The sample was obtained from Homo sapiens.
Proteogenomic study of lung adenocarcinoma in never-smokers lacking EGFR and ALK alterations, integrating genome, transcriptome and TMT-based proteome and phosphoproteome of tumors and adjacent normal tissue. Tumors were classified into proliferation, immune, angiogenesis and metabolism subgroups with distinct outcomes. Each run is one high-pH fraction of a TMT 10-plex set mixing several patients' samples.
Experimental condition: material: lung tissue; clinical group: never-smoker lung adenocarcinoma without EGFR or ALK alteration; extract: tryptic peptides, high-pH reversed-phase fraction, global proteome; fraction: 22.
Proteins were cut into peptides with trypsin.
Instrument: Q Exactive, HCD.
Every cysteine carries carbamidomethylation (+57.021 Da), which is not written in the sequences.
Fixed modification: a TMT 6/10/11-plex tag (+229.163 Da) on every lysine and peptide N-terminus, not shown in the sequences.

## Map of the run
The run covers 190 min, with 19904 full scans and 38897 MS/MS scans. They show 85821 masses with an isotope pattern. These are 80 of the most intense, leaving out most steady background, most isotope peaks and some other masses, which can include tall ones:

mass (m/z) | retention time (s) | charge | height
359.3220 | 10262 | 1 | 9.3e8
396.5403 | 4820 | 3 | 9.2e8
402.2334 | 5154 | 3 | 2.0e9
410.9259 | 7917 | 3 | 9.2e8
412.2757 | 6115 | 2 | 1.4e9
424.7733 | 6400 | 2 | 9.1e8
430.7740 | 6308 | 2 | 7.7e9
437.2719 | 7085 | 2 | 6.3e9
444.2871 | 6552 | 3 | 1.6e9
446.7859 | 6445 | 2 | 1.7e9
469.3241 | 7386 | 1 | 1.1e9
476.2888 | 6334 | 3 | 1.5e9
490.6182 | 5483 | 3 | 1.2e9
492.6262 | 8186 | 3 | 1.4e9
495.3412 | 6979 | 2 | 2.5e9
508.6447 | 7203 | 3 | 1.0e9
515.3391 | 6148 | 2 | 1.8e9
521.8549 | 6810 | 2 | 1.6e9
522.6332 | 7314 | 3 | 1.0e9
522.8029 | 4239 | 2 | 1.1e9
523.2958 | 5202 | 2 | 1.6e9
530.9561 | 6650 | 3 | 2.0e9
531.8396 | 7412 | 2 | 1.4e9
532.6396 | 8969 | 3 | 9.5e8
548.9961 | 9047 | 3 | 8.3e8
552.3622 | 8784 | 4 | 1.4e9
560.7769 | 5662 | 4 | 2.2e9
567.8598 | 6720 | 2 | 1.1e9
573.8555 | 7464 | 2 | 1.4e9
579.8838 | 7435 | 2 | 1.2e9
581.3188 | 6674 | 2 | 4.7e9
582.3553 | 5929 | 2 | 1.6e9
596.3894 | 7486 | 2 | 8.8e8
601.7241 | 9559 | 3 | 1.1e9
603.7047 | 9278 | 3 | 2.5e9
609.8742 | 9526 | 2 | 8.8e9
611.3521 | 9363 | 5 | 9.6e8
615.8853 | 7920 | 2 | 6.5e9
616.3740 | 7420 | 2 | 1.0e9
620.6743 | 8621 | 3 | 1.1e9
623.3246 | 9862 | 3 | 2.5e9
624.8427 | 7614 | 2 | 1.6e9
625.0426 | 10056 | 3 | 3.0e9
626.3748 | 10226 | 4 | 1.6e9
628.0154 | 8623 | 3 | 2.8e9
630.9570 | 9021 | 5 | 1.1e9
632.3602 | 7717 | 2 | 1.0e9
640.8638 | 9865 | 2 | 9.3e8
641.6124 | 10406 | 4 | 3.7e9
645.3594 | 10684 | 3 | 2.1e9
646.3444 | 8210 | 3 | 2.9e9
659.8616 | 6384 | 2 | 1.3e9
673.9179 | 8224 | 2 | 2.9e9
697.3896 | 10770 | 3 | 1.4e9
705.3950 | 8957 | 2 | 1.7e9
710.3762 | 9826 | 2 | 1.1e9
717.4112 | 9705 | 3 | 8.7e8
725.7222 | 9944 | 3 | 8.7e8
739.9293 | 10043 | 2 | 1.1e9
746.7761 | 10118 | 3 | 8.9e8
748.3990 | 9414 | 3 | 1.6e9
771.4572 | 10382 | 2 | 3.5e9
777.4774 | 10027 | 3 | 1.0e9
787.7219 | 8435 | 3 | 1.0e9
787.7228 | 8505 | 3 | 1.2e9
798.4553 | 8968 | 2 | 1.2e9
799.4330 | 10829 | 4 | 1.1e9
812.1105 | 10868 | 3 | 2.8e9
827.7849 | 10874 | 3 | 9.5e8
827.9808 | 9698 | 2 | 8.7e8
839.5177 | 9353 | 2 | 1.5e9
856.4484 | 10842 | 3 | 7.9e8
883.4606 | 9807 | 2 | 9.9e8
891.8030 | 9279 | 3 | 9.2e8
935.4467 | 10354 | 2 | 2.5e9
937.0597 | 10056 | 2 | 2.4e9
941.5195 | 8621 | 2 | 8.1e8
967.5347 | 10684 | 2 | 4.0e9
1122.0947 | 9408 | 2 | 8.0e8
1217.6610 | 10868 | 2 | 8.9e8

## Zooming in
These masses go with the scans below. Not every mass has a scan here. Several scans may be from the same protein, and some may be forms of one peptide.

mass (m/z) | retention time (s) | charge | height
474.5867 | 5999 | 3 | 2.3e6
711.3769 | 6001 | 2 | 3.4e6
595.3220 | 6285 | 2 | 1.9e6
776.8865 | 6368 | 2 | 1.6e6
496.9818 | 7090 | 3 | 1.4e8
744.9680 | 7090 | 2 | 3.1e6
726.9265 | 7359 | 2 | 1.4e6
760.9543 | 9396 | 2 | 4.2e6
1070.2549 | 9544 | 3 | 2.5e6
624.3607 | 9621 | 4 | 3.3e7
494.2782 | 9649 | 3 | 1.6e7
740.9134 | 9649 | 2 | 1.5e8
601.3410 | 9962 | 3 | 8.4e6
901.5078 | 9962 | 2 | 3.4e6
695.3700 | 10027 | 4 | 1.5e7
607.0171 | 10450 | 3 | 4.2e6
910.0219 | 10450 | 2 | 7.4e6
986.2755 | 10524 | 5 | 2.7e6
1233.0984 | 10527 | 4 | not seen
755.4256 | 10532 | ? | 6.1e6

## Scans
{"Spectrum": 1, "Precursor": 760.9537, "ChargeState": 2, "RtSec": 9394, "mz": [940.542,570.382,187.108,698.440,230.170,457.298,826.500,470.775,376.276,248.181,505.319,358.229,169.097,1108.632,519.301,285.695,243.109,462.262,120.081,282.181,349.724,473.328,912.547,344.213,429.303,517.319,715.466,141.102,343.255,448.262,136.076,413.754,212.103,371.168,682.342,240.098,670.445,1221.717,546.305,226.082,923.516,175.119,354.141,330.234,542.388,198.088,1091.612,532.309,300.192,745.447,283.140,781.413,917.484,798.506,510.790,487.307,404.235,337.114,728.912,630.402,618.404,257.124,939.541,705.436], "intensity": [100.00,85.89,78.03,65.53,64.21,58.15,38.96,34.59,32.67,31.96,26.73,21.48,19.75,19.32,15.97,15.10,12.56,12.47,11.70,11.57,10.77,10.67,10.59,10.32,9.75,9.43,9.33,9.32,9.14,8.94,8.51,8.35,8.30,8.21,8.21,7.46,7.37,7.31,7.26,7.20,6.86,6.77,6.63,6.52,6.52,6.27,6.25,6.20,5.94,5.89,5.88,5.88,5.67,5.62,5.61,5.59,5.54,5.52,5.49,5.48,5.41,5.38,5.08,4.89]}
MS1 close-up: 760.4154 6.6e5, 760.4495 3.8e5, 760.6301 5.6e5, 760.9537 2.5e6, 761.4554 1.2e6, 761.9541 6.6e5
Peak annotations:
y2+ +PA 187.108
y3+ +L 300.192
b1+ +Q 358.229
b2+ +V 457.298
b3+ +I 570.382
b4+ +Q 698.440
b5+ +Q 826.500
b6+ +N 940.542
b8+ +PA 1108.632
b9+ +L 1221.717
y2-H2O+ 169.097
y3-H2O+ 282.181
b6-NH3+ 923.516
b8-NH3+ 1091.612
a1+ 330.234
a2+ 429.303
a3+ 542.388
a4+ 670.445
a5+ 798.506
a6+ 912.547
int. NP 212.103
int. QN 243.109
int. QQ 257.124
int. NPA 283.140
int. QQN 371.168
whole tag 230.170
Putative peptide: QVIQQNPALLPA
Conf.: very strong, 99%

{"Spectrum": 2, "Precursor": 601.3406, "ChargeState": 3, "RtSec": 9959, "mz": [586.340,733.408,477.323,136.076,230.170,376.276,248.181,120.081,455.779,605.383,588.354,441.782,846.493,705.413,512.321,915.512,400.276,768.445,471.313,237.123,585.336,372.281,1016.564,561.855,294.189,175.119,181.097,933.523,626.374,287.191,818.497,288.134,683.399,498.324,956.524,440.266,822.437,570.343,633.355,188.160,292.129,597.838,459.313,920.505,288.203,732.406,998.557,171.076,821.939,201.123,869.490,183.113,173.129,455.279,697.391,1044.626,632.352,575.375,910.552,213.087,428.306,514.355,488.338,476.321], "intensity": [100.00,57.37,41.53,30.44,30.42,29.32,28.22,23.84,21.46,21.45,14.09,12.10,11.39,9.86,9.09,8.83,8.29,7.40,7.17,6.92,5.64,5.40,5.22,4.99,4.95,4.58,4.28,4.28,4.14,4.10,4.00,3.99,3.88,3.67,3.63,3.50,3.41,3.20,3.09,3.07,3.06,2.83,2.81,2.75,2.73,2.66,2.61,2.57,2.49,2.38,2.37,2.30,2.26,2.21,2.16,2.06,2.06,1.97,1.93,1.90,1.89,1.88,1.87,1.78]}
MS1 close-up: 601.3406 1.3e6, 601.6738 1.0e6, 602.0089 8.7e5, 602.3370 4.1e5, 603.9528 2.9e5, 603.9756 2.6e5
Peak annotations:
y1+ +K 376.276
y2+ +T 477.323
y3+ +Q 605.383
y4+ +Y 768.445
y5+ +T 869.490
y6+ +S 956.524
b1+ +G 287.191
b2+ +I 400.276
b3+ +A 471.313
b4+ +D 586.340
b5+ +F 733.408
b6+ +L 846.493
b7+ +S 933.523
y2-H2O+ 459.313
y3-NH3+ 588.354
y3-H2O++ 294.189
b7-H2O+ 915.512
b8-H2O+ 1016.564
a2+ 372.281
a5+ 705.413
a6+ 818.497
int. LS-CO 173.129
int. LS-H2O 183.113
int. LS 201.123
int. YQ 292.129
imm(F) 120.081
imm(Y) 136.076
whole tag 230.170
Putative peptide: GIADFLSTYQTK
Conf.: very strong, 99%

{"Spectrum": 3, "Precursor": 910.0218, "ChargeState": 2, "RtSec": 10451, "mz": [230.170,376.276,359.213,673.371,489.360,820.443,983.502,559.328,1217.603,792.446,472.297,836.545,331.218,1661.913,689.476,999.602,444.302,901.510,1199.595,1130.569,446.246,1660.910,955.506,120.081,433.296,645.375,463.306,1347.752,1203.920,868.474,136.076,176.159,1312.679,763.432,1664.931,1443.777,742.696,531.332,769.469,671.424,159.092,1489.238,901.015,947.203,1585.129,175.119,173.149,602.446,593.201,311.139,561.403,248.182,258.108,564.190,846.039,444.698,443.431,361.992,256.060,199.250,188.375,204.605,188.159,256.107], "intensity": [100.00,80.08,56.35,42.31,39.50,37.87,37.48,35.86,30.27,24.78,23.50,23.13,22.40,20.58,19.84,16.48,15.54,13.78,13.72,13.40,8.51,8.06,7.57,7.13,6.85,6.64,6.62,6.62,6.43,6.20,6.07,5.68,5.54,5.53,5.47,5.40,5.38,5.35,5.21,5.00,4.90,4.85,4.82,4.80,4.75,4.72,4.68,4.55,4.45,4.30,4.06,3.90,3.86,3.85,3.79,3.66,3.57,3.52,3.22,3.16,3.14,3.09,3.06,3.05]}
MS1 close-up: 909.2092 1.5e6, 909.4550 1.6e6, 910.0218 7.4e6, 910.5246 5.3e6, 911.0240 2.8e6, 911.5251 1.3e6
Peak annotations:
y1+ +K 376.276
y2+ +I 489.360
y3+ +I 602.446
y4+ +S 689.476
y5+ +F 836.545
y6+ +Y 999.602
y9+ +SNF 1347.752
b1+ +E 359.213
b2+ +L 472.297
b3+ +S 559.328
b4+ +N 673.371
b5+ +F 820.443
b6+ +Y 983.502
b7+ +F 1130.569
b8+ +S 1217.603
b10+ +II 1443.777
b8-H2O+ 1199.595
b9-H2O+ 1312.679
a1+ 331.218
a2+ 444.302
a3+ 531.332
a4+ 645.375
a5+ 792.446
a6+ 955.506
prec-H2O++ 901.015
prec-NH3++ 901.510
int. FY 311.139
imm(F) 120.081
imm(Y) 136.076
whole tag 230.170
Putative peptide: ELSNFYFSIIK
Conf.: very strong, 99%

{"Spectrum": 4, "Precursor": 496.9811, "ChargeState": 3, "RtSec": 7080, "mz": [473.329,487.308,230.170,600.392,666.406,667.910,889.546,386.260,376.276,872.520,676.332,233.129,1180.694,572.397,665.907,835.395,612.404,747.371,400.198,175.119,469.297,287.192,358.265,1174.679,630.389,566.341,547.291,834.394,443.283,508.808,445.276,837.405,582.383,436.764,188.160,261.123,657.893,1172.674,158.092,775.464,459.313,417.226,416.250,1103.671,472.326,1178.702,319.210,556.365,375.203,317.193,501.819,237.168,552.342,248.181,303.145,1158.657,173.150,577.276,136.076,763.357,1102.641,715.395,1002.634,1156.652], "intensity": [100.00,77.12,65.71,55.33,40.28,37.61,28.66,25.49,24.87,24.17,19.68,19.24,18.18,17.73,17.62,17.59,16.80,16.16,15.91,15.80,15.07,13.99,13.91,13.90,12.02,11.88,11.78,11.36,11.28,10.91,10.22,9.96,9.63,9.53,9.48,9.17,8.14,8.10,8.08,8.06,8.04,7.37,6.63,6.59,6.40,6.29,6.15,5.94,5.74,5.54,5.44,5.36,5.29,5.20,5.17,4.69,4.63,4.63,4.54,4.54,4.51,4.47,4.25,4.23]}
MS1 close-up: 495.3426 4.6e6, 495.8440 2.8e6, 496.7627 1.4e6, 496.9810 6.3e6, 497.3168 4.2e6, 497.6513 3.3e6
Peak annotations:
y1+ +K 376.276
y2+ +P 473.329
y2++ 237.168
y5+ +PYR 889.546
y5++ 445.276
y6+ +I 1002.634
y6++ 501.819
y7+ +T 1103.671
y7++ 552.342
b1+ +G 287.192
b2+ +V 386.260
b3+ +T 487.308
b4+ +I 600.392
b7++ +PYR 508.808
y3-NH3+ 612.404
y4-NH3+ 775.464
y5-NH3+ 872.520
y5-NH3++ 436.764
b3-H2O+ 469.297
b4-H2O+ 582.383
a2+ 358.265
a3+ 459.313
a4+ 572.397
int. PY-CO 233.129
int. PY 261.123
int. PYR 417.226
imm(Y) 136.076
whole tag 230.170
Putative peptide: GVTIPYRPK
Conf.: very strong, 99%

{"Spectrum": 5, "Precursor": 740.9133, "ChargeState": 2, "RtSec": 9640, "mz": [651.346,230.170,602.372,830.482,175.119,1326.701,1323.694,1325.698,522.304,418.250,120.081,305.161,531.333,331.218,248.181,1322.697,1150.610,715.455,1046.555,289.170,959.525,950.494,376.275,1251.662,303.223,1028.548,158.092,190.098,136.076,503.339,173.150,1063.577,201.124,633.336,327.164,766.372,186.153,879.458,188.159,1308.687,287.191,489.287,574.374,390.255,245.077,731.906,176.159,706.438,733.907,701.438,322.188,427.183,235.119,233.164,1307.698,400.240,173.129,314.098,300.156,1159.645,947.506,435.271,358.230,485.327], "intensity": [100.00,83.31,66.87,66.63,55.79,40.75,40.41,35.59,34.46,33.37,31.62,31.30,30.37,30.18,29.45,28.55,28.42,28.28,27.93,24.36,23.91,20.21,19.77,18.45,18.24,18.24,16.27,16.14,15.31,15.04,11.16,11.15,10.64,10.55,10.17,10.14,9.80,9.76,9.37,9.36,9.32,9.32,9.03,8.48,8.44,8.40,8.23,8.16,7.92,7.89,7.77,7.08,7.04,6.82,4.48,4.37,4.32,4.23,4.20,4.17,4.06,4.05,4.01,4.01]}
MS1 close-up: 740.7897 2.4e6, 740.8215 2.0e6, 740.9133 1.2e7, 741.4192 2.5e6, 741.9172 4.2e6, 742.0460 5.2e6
Peak annotations:
y1+ +R 175.119
y2+ +F 322.188
y3+ +L 435.271
y4+ +S 522.304
y5+ +E 651.346
y6+ +D 766.372
y7+ +L 879.458
y8+ +A 950.494
y9+ +L 1063.577
y10+ +S 1150.610
b1+ +T 331.218
b2+ +S 418.250
b3+ +L 531.333
b4+ +A 602.372
b5+ +L 715.455
b6+ +D 830.482
b7+ +E 959.525
b8+ +S 1046.555
b9+ +L 1159.645
y1-NH3+ 158.092
y2-NH3+ 305.161
y5-H2O+ 633.336
b2-H2O+ 400.240
b8-H2O+ 1028.548
a1+ 303.223
a2+ 390.255
a3+ 503.339
a4+ 574.374
prec-H2O++ 731.906
int. SL-CO 173.129
int. SL 201.124
int. DE 245.077
int. ALD 300.156
imm(F) 120.081
whole tag 230.170
Putative peptide: TSLALDESLFR
Conf.: very strong, 99%

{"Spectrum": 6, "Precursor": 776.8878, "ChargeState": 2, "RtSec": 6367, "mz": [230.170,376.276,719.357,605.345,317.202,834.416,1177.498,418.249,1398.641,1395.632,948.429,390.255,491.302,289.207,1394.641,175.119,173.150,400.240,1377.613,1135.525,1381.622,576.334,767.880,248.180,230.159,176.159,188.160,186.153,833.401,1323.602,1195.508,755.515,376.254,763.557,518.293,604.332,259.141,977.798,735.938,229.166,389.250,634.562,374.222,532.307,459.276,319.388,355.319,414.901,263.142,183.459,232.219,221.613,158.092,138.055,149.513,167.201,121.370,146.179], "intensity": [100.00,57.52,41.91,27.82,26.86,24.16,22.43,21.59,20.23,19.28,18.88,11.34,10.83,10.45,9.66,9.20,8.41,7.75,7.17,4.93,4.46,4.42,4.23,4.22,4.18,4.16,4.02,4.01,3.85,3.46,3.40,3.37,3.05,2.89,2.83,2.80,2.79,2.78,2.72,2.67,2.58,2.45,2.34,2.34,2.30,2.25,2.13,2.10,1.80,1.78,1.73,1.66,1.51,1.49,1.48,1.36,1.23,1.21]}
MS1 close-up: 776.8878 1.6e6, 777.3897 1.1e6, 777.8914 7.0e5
Peak annotations:
y1+ +K 376.276
y2+ +D 491.302
y3+ +N 605.345
y5+ +ND 834.416
y7+ +WD 1135.525
b1+ +S 317.202
b2+ +T 418.249
b3+ +W 604.332
b4+ +D 719.357
b5+ +N 833.401
b6+ +D 948.429
b8+ +ND 1177.498
b2-H2O+ 400.240
a1+ 289.207
a2+ 390.255
a3+ 576.334
prec-H2O++ 767.880
whole tag 230.170
Putative peptide: STWDNDNDK
Conf.: very strong, 99%

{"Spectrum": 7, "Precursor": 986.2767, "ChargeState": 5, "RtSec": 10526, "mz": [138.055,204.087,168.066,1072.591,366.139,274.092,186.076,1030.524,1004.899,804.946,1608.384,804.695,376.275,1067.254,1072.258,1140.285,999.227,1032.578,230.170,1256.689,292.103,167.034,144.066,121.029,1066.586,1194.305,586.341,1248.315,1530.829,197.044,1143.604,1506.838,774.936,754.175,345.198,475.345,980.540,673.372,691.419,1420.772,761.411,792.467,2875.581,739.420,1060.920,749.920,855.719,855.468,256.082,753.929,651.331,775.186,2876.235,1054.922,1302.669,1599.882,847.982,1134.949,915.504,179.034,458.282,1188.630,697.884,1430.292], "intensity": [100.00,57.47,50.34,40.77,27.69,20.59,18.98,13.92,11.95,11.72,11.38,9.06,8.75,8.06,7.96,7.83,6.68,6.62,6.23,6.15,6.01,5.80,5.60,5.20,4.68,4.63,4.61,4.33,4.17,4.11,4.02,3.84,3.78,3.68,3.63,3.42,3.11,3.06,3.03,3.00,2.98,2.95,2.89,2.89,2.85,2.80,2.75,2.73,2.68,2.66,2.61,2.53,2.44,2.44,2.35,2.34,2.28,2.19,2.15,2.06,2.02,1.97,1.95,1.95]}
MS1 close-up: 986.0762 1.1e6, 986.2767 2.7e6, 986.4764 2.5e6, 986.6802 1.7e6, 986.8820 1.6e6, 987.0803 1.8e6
Peak annotations:
y1+ +K 376.275
y2+ +V 475.345
y4+ +SE 691.419
y5+ +T 792.467
b1+ +D 345.198
b2+ +L 458.282
b3+ +Q 586.341
b4+ +S 673.372
b6+ +LE 915.504
b7+ +D 1030.524
b8+ +I 1143.604
b9+ +L 1256.689
b11++ +HQ 761.411
ox HexNAc fragment 138.055
ox HexNAc fragment 144.066
ox HexNAc-2H2O 168.066
ox HexNAc-H2O 186.076
ox HexNAc 204.087
ox NeuAc-H2O 274.092
ox NeuAc 292.103
ox HexHexNAc 366.139
Y0++++ 753.929
Y1++++ 804.695
Y2++++ 855.468
Y0+++ 1004.899
Y1+++ 1072.591
Y2+++ 1140.285
Y3+++ 1194.305
Y4+++ 1248.315
Y0++ 1506.838
Y1++ 1608.384
whole tag 230.170
Y0++++ iso1 754.175
Y1++++ iso1 804.946
Y2++++ iso1 855.719
Putative peptide: DLQSLEDILHQVEN[Glycan:HexNAc4Hex5NeuAc1]KTSEVK selected as M+1
Conf.: strong, 90%

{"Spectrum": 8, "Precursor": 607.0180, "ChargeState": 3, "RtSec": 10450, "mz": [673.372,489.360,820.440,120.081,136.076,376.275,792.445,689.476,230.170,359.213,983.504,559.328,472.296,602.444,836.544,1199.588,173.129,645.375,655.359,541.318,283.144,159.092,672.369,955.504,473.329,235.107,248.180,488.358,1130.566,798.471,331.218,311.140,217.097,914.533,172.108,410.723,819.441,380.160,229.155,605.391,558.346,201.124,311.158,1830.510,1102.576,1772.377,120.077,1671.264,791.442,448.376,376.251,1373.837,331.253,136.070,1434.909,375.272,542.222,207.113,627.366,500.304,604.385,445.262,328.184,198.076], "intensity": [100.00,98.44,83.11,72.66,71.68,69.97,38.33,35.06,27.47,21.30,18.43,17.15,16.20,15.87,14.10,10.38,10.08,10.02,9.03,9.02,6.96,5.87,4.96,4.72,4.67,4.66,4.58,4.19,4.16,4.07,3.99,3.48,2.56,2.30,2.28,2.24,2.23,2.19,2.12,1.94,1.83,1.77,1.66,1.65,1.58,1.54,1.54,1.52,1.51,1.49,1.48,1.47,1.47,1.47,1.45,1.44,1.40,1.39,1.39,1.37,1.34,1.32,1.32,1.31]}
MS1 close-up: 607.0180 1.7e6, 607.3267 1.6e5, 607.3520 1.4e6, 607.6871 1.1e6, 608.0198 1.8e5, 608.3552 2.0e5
Same neutral mass as scan 3, at another charge and at about the same time. Shared peaks include that scan's b5+, b6+, b7+, y1+, y2+, y3+, y4+ and y5+.
Peak annotations:
y1+ +K 376.275
y2+ +I 489.360
y3+ +I 602.444
y4+ +S 689.476
y5+ +F 836.544
y6++ +Y 500.304
b1+ +E 359.213
b2+ +L 472.296
b3+ +S 559.328
b4+ +N 673.372
b5+ +F 820.440
b6+ +Y 983.504
b7+ +F 1130.566
b3-H2O+ 541.318
b4-H2O+ 655.359
b8-H2O+ 1199.588
a1+ 331.218
a4+ 645.375
a5+ 792.445
a6+ 955.504
a7+ 1102.576
int. LS-CO 173.129
int. LS 201.124
int. FS-CO 207.113
int. FS-H2O 217.097
int. FS 235.107
int. FY-CO 283.144
int. FY 311.140
imm(F) 120.081
imm(Y) 136.076
whole tag 230.170
Putative peptide: ELSNFYFSIIK
Conf.: very strong, 99%

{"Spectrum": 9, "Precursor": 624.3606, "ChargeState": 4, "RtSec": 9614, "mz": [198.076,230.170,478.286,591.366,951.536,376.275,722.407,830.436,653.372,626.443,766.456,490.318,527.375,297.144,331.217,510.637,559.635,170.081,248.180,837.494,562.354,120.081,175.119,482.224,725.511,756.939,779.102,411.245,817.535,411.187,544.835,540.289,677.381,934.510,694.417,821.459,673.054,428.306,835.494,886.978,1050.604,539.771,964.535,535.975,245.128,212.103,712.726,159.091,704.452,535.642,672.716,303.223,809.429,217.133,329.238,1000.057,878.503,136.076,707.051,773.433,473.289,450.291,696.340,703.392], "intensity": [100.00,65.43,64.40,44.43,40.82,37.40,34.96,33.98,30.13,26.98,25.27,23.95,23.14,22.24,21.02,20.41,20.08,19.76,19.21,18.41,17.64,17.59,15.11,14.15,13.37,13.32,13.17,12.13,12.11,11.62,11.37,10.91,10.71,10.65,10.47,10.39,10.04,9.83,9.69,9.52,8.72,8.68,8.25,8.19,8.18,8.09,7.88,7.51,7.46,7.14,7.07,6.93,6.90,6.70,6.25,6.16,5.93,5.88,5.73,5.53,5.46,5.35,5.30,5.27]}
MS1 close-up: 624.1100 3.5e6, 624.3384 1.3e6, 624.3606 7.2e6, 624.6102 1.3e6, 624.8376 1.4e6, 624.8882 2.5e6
Peak annotations:
y1+ +K 376.275
y2+ +N 490.318
y3+ +T 591.366
y4+ +I 704.452
y5+ +L 817.535
y7++ +RD 544.835
y11+++ 510.637
y15+++ 672.716
b1+ +T 331.217
b2+ +F 478.286
b4+ +PF 722.407
b5+ +L 835.494
b6+ +E 964.535
b10++ 703.392
b12+++ +RD 559.635
y2-NH3+ 473.289
y11-NH3++ 756.939
y12-NH3++ 821.459
y14-NH3++ 951.536
y15-NH3++ 1000.057
b12-NH3++ 830.436
b13-NH3++ 886.978
a1+ 303.223
a2+ 450.291
int. FP-CO 217.133
int. FP 245.128
imm(F) 120.081
whole tag 230.170
y15+++ iso1 673.054
Putative peptide: TFPFLEGLRDRDLITNK selected as M+1
Conf.: very strong, 99%

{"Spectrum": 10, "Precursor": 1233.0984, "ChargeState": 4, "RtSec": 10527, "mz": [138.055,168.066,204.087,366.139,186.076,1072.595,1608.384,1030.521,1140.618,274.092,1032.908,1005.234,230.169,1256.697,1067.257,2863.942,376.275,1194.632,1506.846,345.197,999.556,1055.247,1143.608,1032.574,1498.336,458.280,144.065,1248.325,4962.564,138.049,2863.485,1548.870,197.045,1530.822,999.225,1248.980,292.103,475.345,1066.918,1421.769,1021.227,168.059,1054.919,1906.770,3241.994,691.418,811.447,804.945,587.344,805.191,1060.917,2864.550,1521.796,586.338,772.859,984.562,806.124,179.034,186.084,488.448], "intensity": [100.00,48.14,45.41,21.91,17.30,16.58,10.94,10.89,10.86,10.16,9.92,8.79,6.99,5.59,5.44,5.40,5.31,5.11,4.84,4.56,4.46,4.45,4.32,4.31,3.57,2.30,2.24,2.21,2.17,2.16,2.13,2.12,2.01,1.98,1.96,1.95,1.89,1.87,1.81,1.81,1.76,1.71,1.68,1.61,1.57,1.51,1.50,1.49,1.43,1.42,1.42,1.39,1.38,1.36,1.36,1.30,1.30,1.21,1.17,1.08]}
Peak annotations:
y1+ +K 376.275
y2+ +V 475.345
y4+ +SE 691.418
b1+ +D 345.197
b2+ +L 458.280
b3+ +Q 586.338
b7+ 1030.521
b8+ +I 1143.608
b9+ +L 1256.697
b11+ +HQ 1521.796
ox HexNAc fragment 138.055
ox HexNAc fragment 144.065
ox HexNAc-2H2O 168.066
ox HexNAc-H2O 186.076
ox HexNAc 204.087
ox HexHexNAc 366.139
Y1+++ 1072.595
Y4+++ 1248.325
Y0++ 1506.846
Y1++ 1608.384
whole tag 230.169
Putative peptide: DLQSLEDILHQVENKTSEVK plus an N-glycan near 1915 Da; its composition is open, taking the precursor as the M+2 isotope peak
Conf.: strong, 90%

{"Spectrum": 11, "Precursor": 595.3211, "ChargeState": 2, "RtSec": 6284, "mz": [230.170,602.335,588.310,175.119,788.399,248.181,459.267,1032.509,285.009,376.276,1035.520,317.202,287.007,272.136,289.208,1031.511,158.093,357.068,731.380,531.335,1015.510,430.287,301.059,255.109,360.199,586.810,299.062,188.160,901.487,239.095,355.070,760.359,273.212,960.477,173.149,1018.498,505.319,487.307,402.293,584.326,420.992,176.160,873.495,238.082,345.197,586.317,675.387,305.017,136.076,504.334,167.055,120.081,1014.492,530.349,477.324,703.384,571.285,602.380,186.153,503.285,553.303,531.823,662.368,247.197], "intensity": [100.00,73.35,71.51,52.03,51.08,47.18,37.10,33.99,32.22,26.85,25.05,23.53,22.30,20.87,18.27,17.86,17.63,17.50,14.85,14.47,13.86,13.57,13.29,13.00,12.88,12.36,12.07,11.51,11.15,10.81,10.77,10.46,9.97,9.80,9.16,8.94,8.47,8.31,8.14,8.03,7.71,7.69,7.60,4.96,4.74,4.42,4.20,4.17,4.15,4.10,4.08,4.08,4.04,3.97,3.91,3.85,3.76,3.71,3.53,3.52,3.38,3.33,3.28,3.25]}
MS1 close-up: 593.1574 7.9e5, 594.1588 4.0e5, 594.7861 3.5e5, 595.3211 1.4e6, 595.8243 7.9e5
Peak annotations:
y1+ +R 175.119
y4+ +GLN 459.267
y5+ +E 588.310
y7+ +GD 760.359
b1+ +S 317.202
b2+ +L 430.287
b3+ +G 487.307
b4+ +D 602.335
b5+ +E 731.380
b6+ +G 788.399
b7+ +L 901.487
y1-NH3+ 158.093
y2-NH3+ 272.136
y5-NH3+ 571.285
b4-H2O+ 584.326
a1+ 289.208
a2+ 402.293
a5+ 703.384
prec-H2O++ 586.317
prec-NH3++ 586.810
whole tag 230.170
Putative peptide: SLGDEGLNR
Conf.: very strong, 99%

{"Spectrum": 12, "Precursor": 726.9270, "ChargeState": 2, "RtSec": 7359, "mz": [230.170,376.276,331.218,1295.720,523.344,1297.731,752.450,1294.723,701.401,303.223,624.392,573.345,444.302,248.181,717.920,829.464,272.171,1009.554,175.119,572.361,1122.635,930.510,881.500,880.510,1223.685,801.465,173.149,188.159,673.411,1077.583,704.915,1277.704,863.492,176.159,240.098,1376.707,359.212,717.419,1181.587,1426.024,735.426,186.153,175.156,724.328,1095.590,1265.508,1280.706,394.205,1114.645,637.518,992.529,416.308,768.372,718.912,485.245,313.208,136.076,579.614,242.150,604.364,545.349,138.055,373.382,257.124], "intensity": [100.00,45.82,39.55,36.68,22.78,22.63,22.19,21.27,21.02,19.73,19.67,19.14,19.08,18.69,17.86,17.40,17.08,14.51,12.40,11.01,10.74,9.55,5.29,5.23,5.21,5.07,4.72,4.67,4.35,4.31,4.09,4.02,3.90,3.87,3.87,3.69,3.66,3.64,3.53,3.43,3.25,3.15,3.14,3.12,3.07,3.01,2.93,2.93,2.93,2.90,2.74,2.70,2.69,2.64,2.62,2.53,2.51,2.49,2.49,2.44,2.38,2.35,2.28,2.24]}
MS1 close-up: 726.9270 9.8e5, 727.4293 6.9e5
Peak annotations:
y1+ +K 376.276
y2+ +F 523.344
y3+ +T 624.392
y4+ +Q 752.450
y5+ +Q[Deamidated] 881.500
y6+ +Q 1009.554
y7+ +L 1122.635
b1+ +T 331.218
b2+ +L 444.302
b3+ +Q 572.361
b4+ +Q[Deamidated] 701.401
b5+ +Q 829.464
b6+ +T 930.510
b7+ +F 1077.583
y4-NH3+ 735.426
y6-NH3+ 992.529
a1+ 303.223
a2+ 416.308
a4+ 673.411
a5+ 801.465
prec-H2O++ 717.920
int. LQ 242.150
whole tag 230.170
Putative peptide: TLQQ[Deamidated]QTFK
Conf.: weak, 60%
Runners-up: TLQ[Deamidated]QQTFK (weak, 40%)
Same sequence; the site is what is uncertain.

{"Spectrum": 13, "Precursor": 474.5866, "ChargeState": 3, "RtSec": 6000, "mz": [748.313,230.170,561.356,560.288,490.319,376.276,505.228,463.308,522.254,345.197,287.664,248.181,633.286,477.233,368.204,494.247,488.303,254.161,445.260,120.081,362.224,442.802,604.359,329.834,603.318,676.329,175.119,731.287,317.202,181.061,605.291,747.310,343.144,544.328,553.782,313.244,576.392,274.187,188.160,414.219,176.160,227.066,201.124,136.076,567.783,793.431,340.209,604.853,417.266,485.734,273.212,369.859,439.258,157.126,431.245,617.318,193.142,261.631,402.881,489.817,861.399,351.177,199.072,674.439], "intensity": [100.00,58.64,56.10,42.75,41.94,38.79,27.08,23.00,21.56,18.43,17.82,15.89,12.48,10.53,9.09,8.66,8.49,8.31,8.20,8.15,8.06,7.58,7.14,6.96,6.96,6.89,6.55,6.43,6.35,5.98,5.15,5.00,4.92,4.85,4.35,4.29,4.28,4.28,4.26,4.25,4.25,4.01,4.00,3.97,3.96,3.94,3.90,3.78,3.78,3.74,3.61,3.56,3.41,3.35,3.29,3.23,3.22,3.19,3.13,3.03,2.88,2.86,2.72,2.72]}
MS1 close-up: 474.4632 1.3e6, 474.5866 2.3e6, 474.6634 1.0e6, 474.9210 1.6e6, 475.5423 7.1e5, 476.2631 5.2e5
Peak annotations:
y1+ +K 376.276
y2+ +N 490.319
y3+ +A 561.356
y4+ +I 674.439
b1+ +D 345.197
b2+ +C 505.228
b3+ +Q 633.286
b4+ +D 748.313
b5+ +I 861.399
y3-NH3+ 544.328
b4-NH3+ 731.287
a1+ 317.202
a2+ 477.233
a3+ 605.291
whole tag 230.170
Putative peptide: DCQDIANK
Conf.: very strong, 99%

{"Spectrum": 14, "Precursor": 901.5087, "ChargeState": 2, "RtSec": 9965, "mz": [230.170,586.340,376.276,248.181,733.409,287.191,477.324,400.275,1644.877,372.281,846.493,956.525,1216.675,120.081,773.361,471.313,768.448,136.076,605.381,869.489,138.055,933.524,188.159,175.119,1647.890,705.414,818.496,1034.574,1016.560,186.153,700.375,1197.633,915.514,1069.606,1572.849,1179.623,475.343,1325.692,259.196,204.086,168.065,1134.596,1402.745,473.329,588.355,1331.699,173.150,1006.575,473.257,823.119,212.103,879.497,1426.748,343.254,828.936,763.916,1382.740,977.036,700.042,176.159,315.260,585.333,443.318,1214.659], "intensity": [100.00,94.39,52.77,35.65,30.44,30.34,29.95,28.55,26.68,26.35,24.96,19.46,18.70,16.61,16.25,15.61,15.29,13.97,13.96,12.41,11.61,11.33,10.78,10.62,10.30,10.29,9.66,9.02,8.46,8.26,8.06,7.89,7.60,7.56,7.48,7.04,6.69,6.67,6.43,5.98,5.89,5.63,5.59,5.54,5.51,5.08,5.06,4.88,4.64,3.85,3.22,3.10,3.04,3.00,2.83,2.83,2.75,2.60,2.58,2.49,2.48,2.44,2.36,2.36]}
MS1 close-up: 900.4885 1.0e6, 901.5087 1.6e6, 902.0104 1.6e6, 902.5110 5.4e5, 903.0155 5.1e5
The same neutral mass as scan 2, at another charge and at about the same time. Shared peaks include that scan's b6+, b7+, y1+, y2+, y3+, y4+, y5+ and y6+.
Peak annotations:
y1+ +K 376.276
y2+ +T 477.324
y3+ +Q 605.381
y4+ +Y 768.448
y5+ +T 869.489
y6+ +S 956.525
y7+ +L 1069.606
y8+ +F 1216.675
y9+ +D 1331.699
y10+ +A 1402.745
b1+ +G 287.191
b2+ +I 400.275
b3+ +A 471.313
b4+ +D 586.340
b5+ +F 733.409
b6+ +L 846.493
b7+ +S 933.524
b8+ +T 1034.574
b9+ +Y 1197.633
b10+ +Q 1325.692
b11+ +T 1426.748
y3-NH3+ 588.355
b7-H2O+ 915.514
b8-H2O+ 1016.560
b9-H2O+ 1179.623
a1+ 259.196
a2+ 372.281
a3+ 443.318
a5+ 705.414
a6+ 818.496
a8+ 1006.575
imm(F) 120.081
imm(Y) 136.076
whole tag 230.170
Putative peptide: GIADFLSTYQTK
Conf.: very strong, 99%

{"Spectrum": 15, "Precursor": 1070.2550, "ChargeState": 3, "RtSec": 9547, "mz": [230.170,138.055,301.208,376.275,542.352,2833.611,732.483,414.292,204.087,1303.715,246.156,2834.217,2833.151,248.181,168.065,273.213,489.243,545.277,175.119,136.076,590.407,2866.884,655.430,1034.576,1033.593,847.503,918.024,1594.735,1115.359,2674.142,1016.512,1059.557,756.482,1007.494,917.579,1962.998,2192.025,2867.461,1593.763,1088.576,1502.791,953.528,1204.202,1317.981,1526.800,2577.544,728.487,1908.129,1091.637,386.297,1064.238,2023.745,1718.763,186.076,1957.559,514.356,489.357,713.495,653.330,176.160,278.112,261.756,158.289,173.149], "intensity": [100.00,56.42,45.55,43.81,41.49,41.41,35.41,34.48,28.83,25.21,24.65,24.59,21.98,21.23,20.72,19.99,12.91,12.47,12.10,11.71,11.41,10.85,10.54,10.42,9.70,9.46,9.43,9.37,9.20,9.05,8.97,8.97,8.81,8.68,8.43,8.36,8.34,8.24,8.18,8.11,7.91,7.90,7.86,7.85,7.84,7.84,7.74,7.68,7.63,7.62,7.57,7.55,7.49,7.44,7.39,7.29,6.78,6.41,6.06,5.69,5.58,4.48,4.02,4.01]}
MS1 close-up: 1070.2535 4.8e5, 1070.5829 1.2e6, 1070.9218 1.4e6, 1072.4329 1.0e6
Peak annotations:
y1+ +K 376.275
y2+ +L 489.357
y3+ +T 590.407
y5+ +AA 732.483
y6+ +D 847.503
y8+ +MI 1091.637
y10+ +PN[Deamidated] 1303.715
y13++ +SSK 918.024
y16++ +PDE 1088.576
b1+ +A 301.208
b2+ +I 414.292
b3+ +Q 542.352
b4+ +L 655.430
b5+ +T 756.482
b7+ +YN 1033.593
b13++ 953.528
b15++ +PN[Deamidated] 1059.557
a1+ 273.213
a2+ 386.297
a3+ 514.356
a5+ 728.487
prec-H2O+++ 1064.238
imm(Y) 136.076
whole tag 230.170
Putative peptide: AIQLTYNPDESSKPN[Deamidated]MIDAATLK
Conf.: very strong, 98%

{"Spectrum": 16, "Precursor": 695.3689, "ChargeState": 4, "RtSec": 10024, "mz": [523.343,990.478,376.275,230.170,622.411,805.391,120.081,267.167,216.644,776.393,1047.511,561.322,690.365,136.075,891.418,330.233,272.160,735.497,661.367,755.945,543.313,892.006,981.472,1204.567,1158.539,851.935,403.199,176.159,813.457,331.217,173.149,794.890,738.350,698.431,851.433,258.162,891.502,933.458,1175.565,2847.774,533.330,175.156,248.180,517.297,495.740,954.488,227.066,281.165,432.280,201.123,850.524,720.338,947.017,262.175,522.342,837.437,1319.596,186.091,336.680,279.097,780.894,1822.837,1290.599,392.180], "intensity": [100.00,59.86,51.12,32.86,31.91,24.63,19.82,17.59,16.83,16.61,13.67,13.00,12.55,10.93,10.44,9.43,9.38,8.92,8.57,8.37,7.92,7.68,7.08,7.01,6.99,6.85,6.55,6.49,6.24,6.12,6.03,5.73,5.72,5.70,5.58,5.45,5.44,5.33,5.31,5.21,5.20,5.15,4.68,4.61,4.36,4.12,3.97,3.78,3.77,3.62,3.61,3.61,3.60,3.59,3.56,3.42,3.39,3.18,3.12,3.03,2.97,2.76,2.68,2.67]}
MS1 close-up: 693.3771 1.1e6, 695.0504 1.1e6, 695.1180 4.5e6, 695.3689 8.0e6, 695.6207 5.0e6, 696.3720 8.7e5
Peak annotations:
y1+ +K 376.275
y2+ +F 523.343
y2++ 262.175
y3+ +V 622.411
y4+ +I 735.497
y5+ +D 850.524
y9++ 698.431
y10++ +D 755.945
y11++ +D 813.457
y13++ +GV 891.502
y14-NH3++ 947.017
b3-CH4SO+ 561.322
b4-CH4SO+ 690.365
b5-CH4SO+ 805.391
b7-CH4SO+ 990.478
b9-CH4SO+ 1204.567
b10-CH4SO+ 1319.596
int. LYD 392.180
imm(F) 120.081
imm(Y) 136.075
whole tag 230.170
y13++ iso1 892.006
Putative peptide: M[Oxidation]FTEDQGVDDRLLYDIVFK
Conf.: very strong, 99%

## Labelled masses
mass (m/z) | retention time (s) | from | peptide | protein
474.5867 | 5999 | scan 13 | DCQDIANK | FGG
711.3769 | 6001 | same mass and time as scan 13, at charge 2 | DCQDIANK | FGG
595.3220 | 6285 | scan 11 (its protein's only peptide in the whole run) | SLGDEGLNR | PLCB3 (rests on one peptide)
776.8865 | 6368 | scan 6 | STWDNDNDK | FGG
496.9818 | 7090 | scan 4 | GVTIPYRPK | PCBP2
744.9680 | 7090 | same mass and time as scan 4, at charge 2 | GVTIPYRPK | PCBP2
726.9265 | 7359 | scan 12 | TLQQ[Deamidated]QTFK (site uncertain) | RAD23A (or a close relative)
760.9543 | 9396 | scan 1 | QVIQQNPALLPA | RAD23A
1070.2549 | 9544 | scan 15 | AIQLTYNPDESSKPN[Deamidated]MIDAATLK | FGG
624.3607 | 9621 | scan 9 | TFPFLEGLRDRDLITNK selected as M+1 | SP100
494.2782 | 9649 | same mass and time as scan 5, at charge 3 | TSLALDESLFR | PABPN1 (or a close relative)
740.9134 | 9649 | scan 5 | TSLALDESLFR | PABPN1 (or a close relative)
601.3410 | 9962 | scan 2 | GIADFLSTYQTK | FGG
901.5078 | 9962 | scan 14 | GIADFLSTYQTK | FGG
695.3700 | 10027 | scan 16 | M[Oxidation]FTEDQGVDDRLLYDIVFK | SP100
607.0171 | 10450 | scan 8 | ELSNFYFSIIK | IARS2
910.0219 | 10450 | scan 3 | ELSNFYFSIIK | IARS2
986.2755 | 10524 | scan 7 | DLQSLEDILHQVEN[Glycan:HexNAc4Hex5NeuAc1]KTSEVK selected as M+1 | FGG
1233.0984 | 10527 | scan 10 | DLQSLEDILHQVENKTSEVK carrying about 1915 Da of N-glycan of unsettled composition, taking the precursor as the M+2 isotope peak | FGG
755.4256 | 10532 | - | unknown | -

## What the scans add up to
- Scans 1 and 12: 2 peptides of UV excision repair protein RAD23 homolog A (RAD23A, P54725). These scans cover residues 9-16 and 246-257 of its 363 residues. 1 of the peptides could also come from a close relative.
- Scans 2, 6, 7, 10, 13, 14 and 15: 5 peptides of Fibrinogen gamma chain (FGG, P02679). These scans cover residues 50-61, 65-84, 89-111, 178-185 and 339-347 of its 453 residues.
- Scans 9 and 16: 2 peptides of Nuclear autoantigen Sp-100 (SP100, P23497). These scans cover residues 37-55 and 71-87 of its 879 residues.